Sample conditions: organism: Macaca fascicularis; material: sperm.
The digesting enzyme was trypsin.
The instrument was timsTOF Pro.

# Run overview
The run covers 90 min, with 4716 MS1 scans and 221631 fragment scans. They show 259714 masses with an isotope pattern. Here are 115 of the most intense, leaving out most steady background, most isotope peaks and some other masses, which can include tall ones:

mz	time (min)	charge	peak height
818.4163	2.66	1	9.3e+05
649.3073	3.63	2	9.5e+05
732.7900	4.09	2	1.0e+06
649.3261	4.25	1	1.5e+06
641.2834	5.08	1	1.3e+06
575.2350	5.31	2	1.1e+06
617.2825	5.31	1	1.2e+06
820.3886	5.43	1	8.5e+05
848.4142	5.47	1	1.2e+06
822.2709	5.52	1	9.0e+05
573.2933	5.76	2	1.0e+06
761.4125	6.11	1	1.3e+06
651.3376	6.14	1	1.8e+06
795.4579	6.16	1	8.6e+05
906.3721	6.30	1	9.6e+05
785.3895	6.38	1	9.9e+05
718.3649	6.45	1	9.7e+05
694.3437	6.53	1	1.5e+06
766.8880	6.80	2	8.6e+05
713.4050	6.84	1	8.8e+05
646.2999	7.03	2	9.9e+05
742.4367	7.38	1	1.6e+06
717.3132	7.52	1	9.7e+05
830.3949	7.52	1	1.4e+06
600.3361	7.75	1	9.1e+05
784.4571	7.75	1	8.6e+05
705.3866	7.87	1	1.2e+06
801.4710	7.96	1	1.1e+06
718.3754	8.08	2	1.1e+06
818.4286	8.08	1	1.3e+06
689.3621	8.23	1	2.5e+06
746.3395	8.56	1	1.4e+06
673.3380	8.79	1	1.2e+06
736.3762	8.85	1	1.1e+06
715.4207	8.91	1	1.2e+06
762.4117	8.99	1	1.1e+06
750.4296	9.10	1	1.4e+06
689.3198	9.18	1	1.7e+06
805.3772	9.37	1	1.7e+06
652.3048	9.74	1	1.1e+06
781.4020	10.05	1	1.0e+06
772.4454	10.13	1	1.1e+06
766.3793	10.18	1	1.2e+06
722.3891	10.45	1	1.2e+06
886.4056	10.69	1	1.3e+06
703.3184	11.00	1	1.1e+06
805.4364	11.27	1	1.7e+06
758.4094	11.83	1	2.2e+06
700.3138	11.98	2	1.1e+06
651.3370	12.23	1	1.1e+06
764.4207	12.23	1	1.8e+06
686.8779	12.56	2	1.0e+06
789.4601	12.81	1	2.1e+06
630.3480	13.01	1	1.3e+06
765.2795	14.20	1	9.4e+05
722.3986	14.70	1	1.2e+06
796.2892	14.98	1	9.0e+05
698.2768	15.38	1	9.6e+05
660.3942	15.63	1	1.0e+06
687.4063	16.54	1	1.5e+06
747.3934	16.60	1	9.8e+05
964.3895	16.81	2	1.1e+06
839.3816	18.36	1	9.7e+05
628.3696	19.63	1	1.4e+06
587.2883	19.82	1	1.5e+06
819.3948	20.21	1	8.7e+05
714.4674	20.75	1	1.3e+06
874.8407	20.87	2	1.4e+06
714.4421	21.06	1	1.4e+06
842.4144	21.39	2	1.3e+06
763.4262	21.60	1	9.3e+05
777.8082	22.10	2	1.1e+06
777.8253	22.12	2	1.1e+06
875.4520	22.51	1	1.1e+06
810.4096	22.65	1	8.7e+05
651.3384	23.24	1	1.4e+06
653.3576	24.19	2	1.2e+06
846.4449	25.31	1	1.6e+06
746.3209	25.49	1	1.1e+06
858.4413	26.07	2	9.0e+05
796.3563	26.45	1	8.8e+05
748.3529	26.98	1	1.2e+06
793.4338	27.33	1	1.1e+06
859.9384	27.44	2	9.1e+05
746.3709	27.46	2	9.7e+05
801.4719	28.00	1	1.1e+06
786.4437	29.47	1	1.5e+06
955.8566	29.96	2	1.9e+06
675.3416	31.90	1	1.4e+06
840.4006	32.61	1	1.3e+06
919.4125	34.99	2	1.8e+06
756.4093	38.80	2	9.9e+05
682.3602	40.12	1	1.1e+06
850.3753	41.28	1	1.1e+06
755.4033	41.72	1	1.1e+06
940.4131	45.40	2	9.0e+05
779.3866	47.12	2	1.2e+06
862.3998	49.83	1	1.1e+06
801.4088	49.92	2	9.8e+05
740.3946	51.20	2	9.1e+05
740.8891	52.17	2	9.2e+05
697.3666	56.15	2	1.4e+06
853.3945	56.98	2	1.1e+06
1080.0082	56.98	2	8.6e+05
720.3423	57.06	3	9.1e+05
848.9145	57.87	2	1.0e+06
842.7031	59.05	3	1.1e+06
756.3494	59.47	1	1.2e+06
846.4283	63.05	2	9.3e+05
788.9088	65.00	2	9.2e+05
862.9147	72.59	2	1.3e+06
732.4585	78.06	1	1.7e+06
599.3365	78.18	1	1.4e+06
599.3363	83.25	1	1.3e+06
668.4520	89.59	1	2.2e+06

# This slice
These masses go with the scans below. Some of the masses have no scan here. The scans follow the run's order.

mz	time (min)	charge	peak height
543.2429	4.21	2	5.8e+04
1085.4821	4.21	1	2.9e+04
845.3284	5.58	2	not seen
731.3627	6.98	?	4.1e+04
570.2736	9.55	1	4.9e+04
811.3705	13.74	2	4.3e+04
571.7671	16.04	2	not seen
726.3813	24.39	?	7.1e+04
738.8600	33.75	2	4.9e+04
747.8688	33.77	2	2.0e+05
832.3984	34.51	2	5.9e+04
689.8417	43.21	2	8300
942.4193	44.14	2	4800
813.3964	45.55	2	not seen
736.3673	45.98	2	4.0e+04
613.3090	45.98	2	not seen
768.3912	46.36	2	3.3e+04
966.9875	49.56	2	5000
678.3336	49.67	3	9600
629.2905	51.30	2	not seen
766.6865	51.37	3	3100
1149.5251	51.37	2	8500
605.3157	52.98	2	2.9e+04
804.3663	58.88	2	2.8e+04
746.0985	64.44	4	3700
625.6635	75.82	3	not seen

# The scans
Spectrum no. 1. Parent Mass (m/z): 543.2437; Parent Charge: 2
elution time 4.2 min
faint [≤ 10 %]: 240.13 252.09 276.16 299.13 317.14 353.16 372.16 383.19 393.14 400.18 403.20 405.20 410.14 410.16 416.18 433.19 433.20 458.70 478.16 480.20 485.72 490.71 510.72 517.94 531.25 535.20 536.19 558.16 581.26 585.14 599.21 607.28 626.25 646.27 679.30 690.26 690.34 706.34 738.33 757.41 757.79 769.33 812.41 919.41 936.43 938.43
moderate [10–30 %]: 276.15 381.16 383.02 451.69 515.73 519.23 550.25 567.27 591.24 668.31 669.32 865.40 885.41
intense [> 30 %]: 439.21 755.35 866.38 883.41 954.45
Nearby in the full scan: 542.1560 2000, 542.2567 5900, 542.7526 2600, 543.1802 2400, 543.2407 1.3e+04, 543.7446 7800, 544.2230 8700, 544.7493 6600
Proposed sequence: MAQSTQYEK
Match probability: 99%
Alternative assignments: none close
What each peak is:
755.35: y_6
883.41: y_7
954.45: y_8
866.38: y_7-17
439.21: y_3
550.25: y_4-17
865.40: y_7-18
567.27: y_4
668.31: y_5
519.23: b_5
738.33: y_6-17
936.43: y_8-18
276.16: y_2
317.14: int. QST
480.20: int. STQY
433.20: y_7-18^2+

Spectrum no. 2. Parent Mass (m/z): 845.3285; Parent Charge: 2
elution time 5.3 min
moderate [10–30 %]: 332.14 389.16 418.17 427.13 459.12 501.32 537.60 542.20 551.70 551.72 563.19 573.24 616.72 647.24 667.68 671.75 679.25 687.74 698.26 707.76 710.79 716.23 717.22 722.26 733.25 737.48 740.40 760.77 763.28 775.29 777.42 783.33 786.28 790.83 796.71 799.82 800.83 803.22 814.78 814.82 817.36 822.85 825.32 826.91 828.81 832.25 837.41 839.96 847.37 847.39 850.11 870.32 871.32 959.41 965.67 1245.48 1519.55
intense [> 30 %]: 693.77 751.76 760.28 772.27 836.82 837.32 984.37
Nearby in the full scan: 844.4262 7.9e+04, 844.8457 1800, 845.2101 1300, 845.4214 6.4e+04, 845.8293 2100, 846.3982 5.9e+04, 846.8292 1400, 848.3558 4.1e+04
Proposed sequence: GIC(cam)NNFNHC(cam)HC(cam)EK
Match probability: 99%
Alternative assignments: none close
What each peak is:
837.32: p-17^2+ 13C
760.28: y_11^2+
836.82: p-17^2+
984.37: y_7
751.76: y_11-17^2+
772.27: b_12^2+
573.24: y_4
418.17: y_3-18
1519.55: y_11
716.23: y_5-17
671.75: y_10-17^2+
763.28: b_12-18^2+
542.20: b_5-17
707.76: b_11^2+
1245.48: y_9
870.32: y_6

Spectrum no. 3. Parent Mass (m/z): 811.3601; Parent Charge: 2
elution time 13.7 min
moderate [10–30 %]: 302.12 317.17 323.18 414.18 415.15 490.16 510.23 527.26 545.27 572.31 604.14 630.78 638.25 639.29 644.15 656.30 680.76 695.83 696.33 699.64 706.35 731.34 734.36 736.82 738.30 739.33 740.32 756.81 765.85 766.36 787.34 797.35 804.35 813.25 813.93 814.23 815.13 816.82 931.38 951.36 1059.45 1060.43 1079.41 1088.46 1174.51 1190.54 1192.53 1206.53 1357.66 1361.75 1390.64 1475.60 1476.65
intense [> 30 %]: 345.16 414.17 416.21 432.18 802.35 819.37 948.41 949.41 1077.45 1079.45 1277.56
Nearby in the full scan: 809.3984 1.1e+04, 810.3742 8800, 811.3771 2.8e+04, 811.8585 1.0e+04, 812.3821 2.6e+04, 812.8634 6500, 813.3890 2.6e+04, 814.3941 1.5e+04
Proposed sequence: C(cam)ALSIEESC(cam)RPGDK
Match probability: 99%
Alternative assignments: none close
What each peak is:
1077.45: y_9
802.35: p-18^2+
345.16: b_3
819.37: y_7
948.41: y_8
432.18: b_4
1277.56: y_11
416.21: y_4
696.33: y_12^2+ 13C
527.26: b_5-18
731.34: y_13^2+
1390.64: y_12
695.83: y_12^2+
639.29: y_11^2+
1060.43: y_9-17
1190.54: y_10
1206.53: b_10
738.30: b_13^2+
931.38: y_8-17
545.27: b_5
414.18: b_4-18
1475.60: b_13
317.17: a_3
1059.45: y_9-18
656.30: b_6-18
630.78: y_11-17^2+
572.31: y_5

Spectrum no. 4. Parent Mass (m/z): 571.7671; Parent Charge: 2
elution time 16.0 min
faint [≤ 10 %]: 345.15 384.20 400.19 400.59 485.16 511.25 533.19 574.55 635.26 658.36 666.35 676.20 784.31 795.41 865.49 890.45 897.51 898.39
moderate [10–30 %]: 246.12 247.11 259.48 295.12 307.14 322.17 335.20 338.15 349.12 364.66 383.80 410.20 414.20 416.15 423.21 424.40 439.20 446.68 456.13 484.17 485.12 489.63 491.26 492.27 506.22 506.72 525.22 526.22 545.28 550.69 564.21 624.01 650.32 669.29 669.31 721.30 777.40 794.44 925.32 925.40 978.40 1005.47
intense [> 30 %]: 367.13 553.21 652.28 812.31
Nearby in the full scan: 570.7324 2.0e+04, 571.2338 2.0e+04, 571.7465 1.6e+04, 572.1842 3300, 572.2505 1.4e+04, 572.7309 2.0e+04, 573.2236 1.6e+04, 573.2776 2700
Proposed sequence: HDNWVC(cam)LAK
Match probability: 99%
Alternative assignments: none close
What each peak is:
652.28: b_5
812.31: b_6
553.21: b_4
367.13: b_3
925.40: b_7
491.26: y_4
349.12: b_3-18
1005.47: y_8
978.40: b_8-18
345.15: int. C(cam)LA
890.45: y_7
635.26: b_5-17
784.31: a_6

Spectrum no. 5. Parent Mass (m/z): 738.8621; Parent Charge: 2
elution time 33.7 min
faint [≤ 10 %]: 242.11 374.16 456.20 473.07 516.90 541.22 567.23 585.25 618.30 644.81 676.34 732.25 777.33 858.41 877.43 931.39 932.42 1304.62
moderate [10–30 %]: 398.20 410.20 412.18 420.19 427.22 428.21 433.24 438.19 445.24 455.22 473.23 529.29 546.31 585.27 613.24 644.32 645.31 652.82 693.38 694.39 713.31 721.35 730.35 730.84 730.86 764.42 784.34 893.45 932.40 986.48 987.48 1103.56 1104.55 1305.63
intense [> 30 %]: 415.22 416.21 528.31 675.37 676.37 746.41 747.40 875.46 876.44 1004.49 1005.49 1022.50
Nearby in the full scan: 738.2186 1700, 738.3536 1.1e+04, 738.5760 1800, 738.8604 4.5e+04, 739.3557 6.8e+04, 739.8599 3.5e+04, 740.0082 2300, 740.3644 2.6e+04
Proposed sequence: TASNVEEAFINT(-h2o)AK
Match probability: 75%
Alternative assignments: TASNVEE(-h2o)AFINTAK, 10%; TASNVE(-h2o)EAFINTAK, 5%; something unlisted, 10%
What each peak is under the best match:
1004.49: y_9
415.22: y_4
528.31: y_5
875.46: y_8
675.37: y_6
746.41: y_7
455.22: b_5-18
730.35: p-17^2+
784.34: b_8-18
1103.56: y_10
473.23: b_5
986.48: y_9-18
652.82: y_12^2+
713.31: b_7-18
398.20: y_4-17
456.20: b_5-17
585.25: b_6-17
374.16: b_4
1304.62: y_12
242.11: b_3-18

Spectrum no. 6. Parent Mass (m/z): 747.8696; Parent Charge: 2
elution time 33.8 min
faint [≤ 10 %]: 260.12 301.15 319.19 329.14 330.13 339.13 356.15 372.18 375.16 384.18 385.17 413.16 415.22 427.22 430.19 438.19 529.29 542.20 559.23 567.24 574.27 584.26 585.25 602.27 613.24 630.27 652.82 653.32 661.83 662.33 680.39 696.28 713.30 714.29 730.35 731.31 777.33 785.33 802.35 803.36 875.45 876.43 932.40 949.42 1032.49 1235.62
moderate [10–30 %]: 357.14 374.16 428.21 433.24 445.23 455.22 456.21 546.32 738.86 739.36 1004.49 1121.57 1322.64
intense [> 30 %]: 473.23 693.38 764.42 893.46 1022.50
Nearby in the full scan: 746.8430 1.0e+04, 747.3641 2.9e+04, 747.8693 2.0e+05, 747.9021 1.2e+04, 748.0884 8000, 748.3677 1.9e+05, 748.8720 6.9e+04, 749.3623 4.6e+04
Proposed sequence: TASNVEEAFINTAK
Match probability: 99%
Alternative assignments: none close
What each peak is:
1022.50: y_9
893.46: y_8
764.42: y_7
693.38: y_6
473.23: b_5
433.24: y_4
546.32: y_5
1121.57: y_10
739.36: p-17^2+
456.21: b_5-17
374.16: b_4
445.23: a_5
738.86: p-18^2+
1004.49: y_9-18
455.22: b_5-18
1322.64: y_12
356.15: b_4-18
602.27: b_6
585.25: b_6-17
1235.62: y_11
731.31: b_7
653.32: y_12-17^2+
584.26: b_6-18
713.30: b_7-18
430.19: int. SNVE
662.33: y_12^2+ 13C
802.35: b_8
661.83: y_12^2+
876.43: y_8-17
301.15: int. SNV
714.29: b_7-17
875.45: y_8-18
319.19: y_3
949.42: b_9
652.82: y_12-18^2+
372.18: int. ASNV
932.40: b_9-17
529.29: y_5-17
415.22: y_4-18
260.12: b_3
574.27: a_6

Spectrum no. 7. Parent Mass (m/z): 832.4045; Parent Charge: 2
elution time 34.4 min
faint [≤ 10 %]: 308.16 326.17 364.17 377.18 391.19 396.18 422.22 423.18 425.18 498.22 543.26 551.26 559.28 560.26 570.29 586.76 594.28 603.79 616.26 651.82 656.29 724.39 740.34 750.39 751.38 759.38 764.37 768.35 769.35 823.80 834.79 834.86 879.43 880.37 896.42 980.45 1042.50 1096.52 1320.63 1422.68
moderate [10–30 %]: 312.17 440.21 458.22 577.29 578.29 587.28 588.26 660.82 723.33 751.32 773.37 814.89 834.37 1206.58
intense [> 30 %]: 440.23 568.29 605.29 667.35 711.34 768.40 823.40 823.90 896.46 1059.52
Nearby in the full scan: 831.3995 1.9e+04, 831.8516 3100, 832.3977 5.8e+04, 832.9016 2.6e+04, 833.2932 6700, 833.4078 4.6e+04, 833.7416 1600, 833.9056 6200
Proposed sequence: ELTNFYQTVQQHR
Match probability: 99%
Alternative assignments: none close
What each peak is:
823.90: p-17^2+
896.46: y_7
768.40: y_6
1059.52: y_8
823.40: p-18^2+
568.29: y_4
711.34: y_11^2+
605.29: b_5
667.35: y_5
440.23: y_3
587.28: b_5-18
660.82: y_10^2+
1206.58: y_9
312.17: y_2
440.21: b_4-18
458.22: b_4
588.26: b_5-17
577.29: a_5
751.32: b_6-17
879.43: y_7-17
1096.52: b_9
603.79: y_9^2+
750.39: y_6-18
759.38: y_12-17^2+
1320.63: y_10
1042.50: y_8-17
651.82: y_10-18^2+
422.22: y_3-18
551.26: y_4-17
768.35: b_6
751.38: y_6-17
425.18: int. NFY

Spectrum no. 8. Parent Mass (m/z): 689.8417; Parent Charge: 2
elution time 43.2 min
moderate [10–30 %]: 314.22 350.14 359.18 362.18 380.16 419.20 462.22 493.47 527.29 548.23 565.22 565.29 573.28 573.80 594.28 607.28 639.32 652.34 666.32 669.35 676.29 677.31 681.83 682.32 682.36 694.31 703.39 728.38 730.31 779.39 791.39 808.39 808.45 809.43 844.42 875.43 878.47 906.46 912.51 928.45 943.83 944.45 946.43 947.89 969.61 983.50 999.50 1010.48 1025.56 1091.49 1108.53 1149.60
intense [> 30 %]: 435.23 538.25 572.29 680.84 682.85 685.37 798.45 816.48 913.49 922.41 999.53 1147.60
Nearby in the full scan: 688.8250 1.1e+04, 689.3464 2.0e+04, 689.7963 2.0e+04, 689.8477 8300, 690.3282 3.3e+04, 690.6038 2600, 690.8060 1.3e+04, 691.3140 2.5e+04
Proposed sequence: TMFSNLIHYPR
Match probability: 99%
Alternative assignments: none close
What each peak is:
685.37: y_5
572.29: y_4
999.53: y_8
798.45: y_6
435.23: y_3
680.84: p-18^2+
573.80: y_9^2+
912.51: y_7
944.45: b_8
666.32: a_6
380.16: b_3
594.28: b_10-17^2+
639.32: y_10^2+
694.31: b_6
527.29: int. LIHY
676.29: b_6-18
565.29: y_9-17^2+

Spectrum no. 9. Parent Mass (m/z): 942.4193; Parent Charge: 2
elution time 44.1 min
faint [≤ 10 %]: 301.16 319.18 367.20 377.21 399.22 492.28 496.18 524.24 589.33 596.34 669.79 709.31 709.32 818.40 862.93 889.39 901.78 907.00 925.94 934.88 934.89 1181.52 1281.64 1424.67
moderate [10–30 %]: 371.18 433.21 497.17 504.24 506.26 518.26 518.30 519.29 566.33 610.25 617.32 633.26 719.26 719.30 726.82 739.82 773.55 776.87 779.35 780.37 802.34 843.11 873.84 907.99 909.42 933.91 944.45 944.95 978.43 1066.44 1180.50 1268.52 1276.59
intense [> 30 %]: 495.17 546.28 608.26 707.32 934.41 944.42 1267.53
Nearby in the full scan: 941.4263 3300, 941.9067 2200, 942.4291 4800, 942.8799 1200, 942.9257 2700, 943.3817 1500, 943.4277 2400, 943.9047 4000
Proposed sequence: AFVDLASNC(cam)QAVIC(cam)C(cam)R
Match probability: 99%
Alternative assignments: none close
What each peak is:
495.17: y_3
608.26: y_4
546.28: b_5
707.32: y_5
934.41: p-17^2+ 13C
1267.53: y_10
433.21: b_4
933.91: p-17^2+
617.32: b_6
1066.44: y_8
1276.59: b_12
518.30: a_5
978.43: b_9
1180.50: y_9
399.22: int. VDLA
589.33: a_6
669.79: y_11^2+
818.40: b_8
889.39: y_7-17

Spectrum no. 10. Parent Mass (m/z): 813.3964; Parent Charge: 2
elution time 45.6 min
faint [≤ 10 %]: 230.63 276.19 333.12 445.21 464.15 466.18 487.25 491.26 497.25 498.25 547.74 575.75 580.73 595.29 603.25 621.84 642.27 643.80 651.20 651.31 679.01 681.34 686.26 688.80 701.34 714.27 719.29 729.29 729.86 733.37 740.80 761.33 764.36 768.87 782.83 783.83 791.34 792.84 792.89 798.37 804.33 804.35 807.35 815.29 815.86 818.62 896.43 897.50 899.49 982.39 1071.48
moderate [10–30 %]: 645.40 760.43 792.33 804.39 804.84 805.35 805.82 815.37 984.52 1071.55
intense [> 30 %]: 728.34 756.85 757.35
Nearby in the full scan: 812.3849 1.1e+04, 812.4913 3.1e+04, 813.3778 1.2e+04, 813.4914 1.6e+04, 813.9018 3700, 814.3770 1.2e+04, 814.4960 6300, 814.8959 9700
Proposed sequence: LGPGDDSSHDLMLLR
Match probability: 99%
Alternative assignments: none close
What each peak is:
728.34: y_13^2+
756.85: y_14^2+
984.52: y_8
645.40: y_5
804.39: p-18^2+
760.43: y_6
1071.55: y_9
897.50: y_7
547.74: b_11^2+
642.27: b_7
729.29: b_8
651.31: y_11^2+

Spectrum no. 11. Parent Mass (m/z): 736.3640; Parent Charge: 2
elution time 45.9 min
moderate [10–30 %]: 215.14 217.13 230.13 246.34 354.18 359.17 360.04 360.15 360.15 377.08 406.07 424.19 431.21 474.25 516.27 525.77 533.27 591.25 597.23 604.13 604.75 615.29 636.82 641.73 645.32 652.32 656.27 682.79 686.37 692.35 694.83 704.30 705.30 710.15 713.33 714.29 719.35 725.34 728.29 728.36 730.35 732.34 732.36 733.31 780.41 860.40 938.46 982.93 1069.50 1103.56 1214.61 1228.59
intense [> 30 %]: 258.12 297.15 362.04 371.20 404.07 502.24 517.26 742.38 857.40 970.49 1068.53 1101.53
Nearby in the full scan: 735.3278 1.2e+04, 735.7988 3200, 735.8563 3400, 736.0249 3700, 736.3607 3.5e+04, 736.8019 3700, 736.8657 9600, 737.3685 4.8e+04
Proposed sequence: WALMIDPQGQANK
Match probability: 99%
Alternative assignments: none close
What each peak is:
742.38: y_7
857.40: y_8
970.49: y_9
258.12: b_2
502.24: b_4
371.20: b_3
517.26: y_5
1101.53: y_10
730.35: b_6
230.13: a_2
725.34: y_7-17
645.32: y_6
1214.61: y_11
360.15: int. MID

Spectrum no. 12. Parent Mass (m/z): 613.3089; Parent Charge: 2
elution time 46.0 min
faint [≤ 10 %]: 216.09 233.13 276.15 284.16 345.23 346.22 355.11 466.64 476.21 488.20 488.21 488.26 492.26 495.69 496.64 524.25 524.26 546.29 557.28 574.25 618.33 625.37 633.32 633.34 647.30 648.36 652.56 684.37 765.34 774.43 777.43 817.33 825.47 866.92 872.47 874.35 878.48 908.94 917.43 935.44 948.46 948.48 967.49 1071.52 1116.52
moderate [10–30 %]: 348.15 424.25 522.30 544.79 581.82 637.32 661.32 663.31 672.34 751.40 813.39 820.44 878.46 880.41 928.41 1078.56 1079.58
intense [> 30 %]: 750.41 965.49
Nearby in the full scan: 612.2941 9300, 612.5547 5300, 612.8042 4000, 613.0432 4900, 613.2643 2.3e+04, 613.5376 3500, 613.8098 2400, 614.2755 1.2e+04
Proposed sequence: M(ox)LSQLDLFSR
Match probability: 90%
Alternative assignments: none close
What each peak is:
965.49: y_8
750.41: y_6
522.30: y_4
637.32: y_5
476.21: b_4
948.48: y_8-17
284.16: b_3-64
878.48: y_7
233.13: a_2

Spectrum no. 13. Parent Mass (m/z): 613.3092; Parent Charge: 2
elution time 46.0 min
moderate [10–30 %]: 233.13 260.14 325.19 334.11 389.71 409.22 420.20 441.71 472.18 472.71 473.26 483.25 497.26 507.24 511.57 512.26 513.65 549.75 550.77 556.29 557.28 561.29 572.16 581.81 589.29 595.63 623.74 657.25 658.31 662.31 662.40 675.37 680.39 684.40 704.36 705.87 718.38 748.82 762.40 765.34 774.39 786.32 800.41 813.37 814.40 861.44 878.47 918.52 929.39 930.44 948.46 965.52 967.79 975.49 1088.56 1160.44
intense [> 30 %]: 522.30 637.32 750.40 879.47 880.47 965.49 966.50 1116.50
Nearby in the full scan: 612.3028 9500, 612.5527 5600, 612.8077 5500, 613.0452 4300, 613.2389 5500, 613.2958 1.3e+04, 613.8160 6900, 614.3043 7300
The same precursor as scan 12 and at about the same time. Shared peaks include that scan's y_4, y_5, y_6, y_7 and y_8.
Proposed sequence: M(ox)LSQLDLFSR
Match probability: 99%
Alternative assignments: none close
What each peak is:
522.30: y_4
966.50: y_8 13C
965.49: y_8
750.40: y_6
637.32: y_5
878.47: y_7
233.13: a_2
483.25: y_8^2+
861.44: y_7-17
409.22: y_3
589.29: b_5
948.46: y_8-17

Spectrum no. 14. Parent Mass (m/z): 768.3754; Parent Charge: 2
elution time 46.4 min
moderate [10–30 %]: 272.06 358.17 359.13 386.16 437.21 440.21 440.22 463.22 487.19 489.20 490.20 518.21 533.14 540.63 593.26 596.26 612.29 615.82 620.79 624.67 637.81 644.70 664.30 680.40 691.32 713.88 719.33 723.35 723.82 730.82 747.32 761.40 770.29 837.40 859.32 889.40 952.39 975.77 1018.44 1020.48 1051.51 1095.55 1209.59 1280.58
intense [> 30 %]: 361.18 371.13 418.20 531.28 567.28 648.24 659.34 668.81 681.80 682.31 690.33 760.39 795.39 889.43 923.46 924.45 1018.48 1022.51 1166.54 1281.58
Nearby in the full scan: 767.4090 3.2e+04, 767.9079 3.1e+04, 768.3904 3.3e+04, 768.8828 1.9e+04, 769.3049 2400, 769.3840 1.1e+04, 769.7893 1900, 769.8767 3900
Proposed sequence: GVVNN(deam)QQIDWSFK
Match probability: 90%
Alternative assignments: none close
What each peak is:
690.33: y_11^2+
682.31: y_5
567.28: y_4
1166.54: y_9
681.80: y_11-17^2+
923.46: y_7
795.39: y_6
837.40: b_8-17
1051.51: y_8
664.30: y_5-18
1280.58: y_10
596.26: b_6-17
723.35: b_7-18

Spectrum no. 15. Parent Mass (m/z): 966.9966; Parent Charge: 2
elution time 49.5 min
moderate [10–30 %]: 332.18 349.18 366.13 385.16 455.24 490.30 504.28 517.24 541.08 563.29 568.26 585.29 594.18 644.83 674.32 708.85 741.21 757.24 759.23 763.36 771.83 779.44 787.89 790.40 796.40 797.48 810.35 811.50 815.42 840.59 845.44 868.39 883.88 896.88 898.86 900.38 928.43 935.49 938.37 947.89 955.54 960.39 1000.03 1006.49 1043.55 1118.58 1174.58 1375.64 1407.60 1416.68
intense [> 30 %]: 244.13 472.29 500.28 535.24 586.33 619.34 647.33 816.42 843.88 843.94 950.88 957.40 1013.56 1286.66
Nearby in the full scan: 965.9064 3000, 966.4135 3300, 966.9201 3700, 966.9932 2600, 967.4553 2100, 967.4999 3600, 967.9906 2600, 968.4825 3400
Proposed sequence: none found

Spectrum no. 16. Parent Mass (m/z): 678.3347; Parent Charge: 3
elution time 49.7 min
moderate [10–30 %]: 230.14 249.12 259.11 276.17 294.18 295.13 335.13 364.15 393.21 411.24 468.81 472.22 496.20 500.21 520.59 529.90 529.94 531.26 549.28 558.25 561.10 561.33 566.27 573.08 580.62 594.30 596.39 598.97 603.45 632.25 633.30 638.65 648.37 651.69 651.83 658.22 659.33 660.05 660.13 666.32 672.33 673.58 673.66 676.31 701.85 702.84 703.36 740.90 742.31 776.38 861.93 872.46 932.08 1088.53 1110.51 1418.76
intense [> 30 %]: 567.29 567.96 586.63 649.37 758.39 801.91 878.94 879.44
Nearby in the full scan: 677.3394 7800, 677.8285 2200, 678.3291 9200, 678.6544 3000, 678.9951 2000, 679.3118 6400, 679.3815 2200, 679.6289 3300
Proposed sequence: EFGPSLTNVTN(deam)SHSPLGFK
Match probability: 95%
Alternative assignments: none close
What each peak is:
879.44: y_17^2+ 13C
567.29: y_16^3+
878.94: y_17^2+
758.39: y_14^2+
801.91: y_15^2+
249.12: a_2
701.85: y_13^2+
672.33: p-18^3+
872.46: y_8
648.37: y_6
259.11: b_2-18
500.21: b_5-18
561.33: y_5
594.30: y_11^2+
294.18: y_2
276.17: y_2-18
1088.53: y_10

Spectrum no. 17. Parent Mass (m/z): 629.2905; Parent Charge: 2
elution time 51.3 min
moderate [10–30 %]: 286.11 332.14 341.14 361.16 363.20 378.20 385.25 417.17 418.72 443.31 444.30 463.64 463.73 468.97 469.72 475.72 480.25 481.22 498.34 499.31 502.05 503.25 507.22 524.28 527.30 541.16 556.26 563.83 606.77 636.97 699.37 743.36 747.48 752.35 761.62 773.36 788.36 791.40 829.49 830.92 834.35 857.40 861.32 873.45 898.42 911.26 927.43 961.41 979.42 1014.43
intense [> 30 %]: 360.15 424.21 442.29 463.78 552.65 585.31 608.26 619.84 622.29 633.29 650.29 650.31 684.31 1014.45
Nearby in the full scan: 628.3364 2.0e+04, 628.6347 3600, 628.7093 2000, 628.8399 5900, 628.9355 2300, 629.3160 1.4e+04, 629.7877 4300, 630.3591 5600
Proposed sequence: no peptide assigned

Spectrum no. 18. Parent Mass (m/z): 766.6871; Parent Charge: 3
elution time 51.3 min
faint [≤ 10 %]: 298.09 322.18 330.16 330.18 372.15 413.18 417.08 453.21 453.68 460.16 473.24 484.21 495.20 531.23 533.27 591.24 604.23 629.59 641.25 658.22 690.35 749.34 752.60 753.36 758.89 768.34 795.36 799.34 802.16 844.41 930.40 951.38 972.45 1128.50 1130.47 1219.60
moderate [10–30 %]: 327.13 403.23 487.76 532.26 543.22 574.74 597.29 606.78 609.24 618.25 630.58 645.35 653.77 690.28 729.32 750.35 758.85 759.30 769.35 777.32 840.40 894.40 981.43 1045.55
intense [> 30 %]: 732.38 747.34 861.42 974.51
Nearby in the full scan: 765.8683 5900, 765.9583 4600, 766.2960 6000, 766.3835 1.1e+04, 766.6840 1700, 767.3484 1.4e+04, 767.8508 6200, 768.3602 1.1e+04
Proposed sequence: MIGQMESSSQSSALESLEEVR
Match probability: 99%
Alternative assignments: none close
What each peak is:
861.42: y_7
732.38: y_6
974.51: y_8
645.35: y_5
403.23: y_3
1045.55: y_9
690.28: b_6
487.76: y_8^2+
777.32: b_7
413.18: b_4-17
1219.60: y_11
951.38: b_9

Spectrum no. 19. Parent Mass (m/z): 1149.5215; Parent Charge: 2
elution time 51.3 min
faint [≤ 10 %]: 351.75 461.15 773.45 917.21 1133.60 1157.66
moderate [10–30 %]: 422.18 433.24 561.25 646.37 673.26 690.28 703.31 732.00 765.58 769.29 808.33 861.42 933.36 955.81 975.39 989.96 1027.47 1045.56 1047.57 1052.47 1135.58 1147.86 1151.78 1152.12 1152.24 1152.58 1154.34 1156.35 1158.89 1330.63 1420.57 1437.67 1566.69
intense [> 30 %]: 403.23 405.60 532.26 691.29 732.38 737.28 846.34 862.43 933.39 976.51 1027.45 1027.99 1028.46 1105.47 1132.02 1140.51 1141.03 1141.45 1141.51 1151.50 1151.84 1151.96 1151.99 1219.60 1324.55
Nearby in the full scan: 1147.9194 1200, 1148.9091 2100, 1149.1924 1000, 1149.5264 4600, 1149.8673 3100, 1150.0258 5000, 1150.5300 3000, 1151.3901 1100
The same neutral mass as scan 18, at another charge and at about the same time. Recurring here: that scan's b_6, y_3, y_6, y_7, y_9 and y_11.
Proposed sequence: MIGQMESSSQSSALESLEEVR
Match probability: 90%
Alternative assignments: none close
What each peak is:
1140.51: p-18^2+
732.38: y_6
846.34: b_8-18
403.23: y_3
1141.03: p-17^2+
933.39: b_9-18
1219.60: y_11
1324.55: b_13
673.26: b_6-17
989.96: y_18-18^2+
861.42: y_7
1045.56: y_9
1027.47: y_19^2+
1330.63: y_12-17
690.28: b_6
561.25: b_5
1566.69: b_15

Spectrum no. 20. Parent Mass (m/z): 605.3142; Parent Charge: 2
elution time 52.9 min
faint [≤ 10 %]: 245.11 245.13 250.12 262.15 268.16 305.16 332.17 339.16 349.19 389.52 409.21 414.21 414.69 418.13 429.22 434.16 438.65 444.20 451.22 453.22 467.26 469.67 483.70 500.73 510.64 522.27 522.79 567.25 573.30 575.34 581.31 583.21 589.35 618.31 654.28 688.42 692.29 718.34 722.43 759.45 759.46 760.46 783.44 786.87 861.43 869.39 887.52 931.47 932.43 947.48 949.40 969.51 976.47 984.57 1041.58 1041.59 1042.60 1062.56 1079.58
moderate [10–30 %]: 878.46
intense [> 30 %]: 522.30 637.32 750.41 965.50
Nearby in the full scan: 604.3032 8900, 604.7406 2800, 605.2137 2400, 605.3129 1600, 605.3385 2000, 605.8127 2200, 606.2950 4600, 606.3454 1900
Compared with scan 12, the neutral mass is about 15.99 Da lighter. Shared peaks include that scan's y_4, y_5, y_6 and y_8.
Proposed sequence: MLSQLDLFSR
Match probability: 99%
Alternative assignments: none close
What each peak is:
965.50: y_8
750.41: y_6
637.32: y_5
522.30: y_4
878.46: y_7
861.43: y_7-17
245.13: b_2
409.21: y_3
573.30: b_5
947.48: y_8-18
262.15: y_2

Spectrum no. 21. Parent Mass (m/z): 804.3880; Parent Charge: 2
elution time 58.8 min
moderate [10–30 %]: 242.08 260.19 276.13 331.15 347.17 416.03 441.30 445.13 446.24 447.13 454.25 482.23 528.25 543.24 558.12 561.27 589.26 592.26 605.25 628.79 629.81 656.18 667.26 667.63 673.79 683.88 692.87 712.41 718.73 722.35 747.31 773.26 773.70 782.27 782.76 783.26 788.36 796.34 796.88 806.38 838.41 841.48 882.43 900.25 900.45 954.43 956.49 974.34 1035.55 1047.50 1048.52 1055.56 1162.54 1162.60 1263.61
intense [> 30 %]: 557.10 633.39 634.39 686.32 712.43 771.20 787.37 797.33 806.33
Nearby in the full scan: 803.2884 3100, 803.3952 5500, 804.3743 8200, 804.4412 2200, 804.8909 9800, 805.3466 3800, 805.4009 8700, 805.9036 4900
Proposed sequence: FQAVDFITPGTQHF
Match probability: 99%
Alternative assignments: none close
What each peak is:
686.32: y_6
787.37: y_7
900.45: y_8
347.17: b_3
589.26: y_5
446.24: b_4
561.27: b_5
1047.50: y_9
882.43: y_8-18
276.13: b_2
1162.54: y_10
543.24: b_5-18
722.35: y_13-17^2+

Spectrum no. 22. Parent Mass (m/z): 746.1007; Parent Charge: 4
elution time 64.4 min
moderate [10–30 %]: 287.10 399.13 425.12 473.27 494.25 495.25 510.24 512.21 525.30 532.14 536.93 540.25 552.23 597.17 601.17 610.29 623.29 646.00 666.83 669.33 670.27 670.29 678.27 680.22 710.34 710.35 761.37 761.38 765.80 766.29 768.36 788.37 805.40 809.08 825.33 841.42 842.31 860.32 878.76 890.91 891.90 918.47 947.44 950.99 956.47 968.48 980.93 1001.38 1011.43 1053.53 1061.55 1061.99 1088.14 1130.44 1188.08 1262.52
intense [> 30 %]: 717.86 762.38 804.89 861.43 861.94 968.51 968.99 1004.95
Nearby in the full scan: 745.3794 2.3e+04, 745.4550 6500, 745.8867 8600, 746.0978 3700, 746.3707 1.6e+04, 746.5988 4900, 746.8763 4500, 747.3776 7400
Proposed sequence: ESDEGDNLWTLLSSPSTHHIGVC(cam)SLAR
Match probability: 90%
Alternative assignments: none close
What each peak is:
861.94: y_16^2+ 13C
804.89: y_15^2+
861.43: y_16^2+
762.38: y_7
968.51: y_18^2+
717.86: y_13^2+
646.00: y_18^3+
761.38: y_14^2+
1130.44: b_10-17
842.31: b_8-18
536.93: y_15^3+
860.32: b_8
1061.55: y_19^2+
669.33: y_12^2+
287.10: int. GDN

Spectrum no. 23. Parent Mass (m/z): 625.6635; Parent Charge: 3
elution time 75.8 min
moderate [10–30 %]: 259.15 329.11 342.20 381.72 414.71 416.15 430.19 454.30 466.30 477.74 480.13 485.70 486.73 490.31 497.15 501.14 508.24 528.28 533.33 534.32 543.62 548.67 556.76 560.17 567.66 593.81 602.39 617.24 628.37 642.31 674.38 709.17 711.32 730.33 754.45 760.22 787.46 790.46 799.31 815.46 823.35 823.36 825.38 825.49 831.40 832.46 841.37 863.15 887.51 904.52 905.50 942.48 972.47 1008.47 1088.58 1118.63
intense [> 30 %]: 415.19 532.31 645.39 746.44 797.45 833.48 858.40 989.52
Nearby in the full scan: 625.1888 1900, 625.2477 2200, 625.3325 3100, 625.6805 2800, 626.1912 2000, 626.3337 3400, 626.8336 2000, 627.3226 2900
Proposed sequence: LLDNWDTLASTLSK(carb)VR
Match probability: 40%
Alternative assignments: something unlisted, 60%
What each peak is:
532.31: y_4
746.44: y_6
833.48: y_7
858.40: b_7
645.39: y_5
416.15: int. DNW
841.37: b_7-17
904.52: y_8
887.51: y_8-17
1118.63: y_10
628.37: y_5-17
342.20: b_3
642.31: b_5
815.46: y_7-18

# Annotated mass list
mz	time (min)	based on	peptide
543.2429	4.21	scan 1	MAQSTQYEK
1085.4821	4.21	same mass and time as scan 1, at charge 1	MAQSTQYEK
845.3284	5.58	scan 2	GIC(cam)NNFNHC(cam)HC(cam)EK
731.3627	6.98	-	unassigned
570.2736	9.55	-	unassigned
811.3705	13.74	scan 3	C(cam)ALSIEESC(cam)RPGDK
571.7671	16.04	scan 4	HDNWVC(cam)LAK
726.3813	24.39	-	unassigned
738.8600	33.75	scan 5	TASNVEEAFINT(-h2o)AK (site uncertain)
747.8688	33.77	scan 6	TASNVEEAFINTAK
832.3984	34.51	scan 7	ELTNFYQTVQQHR
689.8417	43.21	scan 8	TMFSNLIHYPR
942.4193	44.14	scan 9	AFVDLASNC(cam)QAVIC(cam)C(cam)R
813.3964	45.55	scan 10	LGPGDDSSHDLMLLR
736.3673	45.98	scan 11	WALMIDPQGQANK
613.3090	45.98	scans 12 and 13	M(ox)LSQLDLFSR
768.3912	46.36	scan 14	GVVNN(deam)QQIDWSFK
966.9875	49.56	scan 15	unassigned
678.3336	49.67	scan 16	EFGPSLTNVTN(deam)SHSPLGFK
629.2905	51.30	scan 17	unassigned
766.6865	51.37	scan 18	MIGQMESSSQSSALESLEEVR
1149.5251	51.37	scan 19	MIGQMESSSQSSALESLEEVR
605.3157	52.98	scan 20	MLSQLDLFSR
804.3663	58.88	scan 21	FQAVDFITPGTQHF
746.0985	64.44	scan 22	ESDEGDNLWTLLSSPSTHHIGVC(cam)SLAR
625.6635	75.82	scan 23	LLDNWDTLASTLSK(carb)VR (only a guess)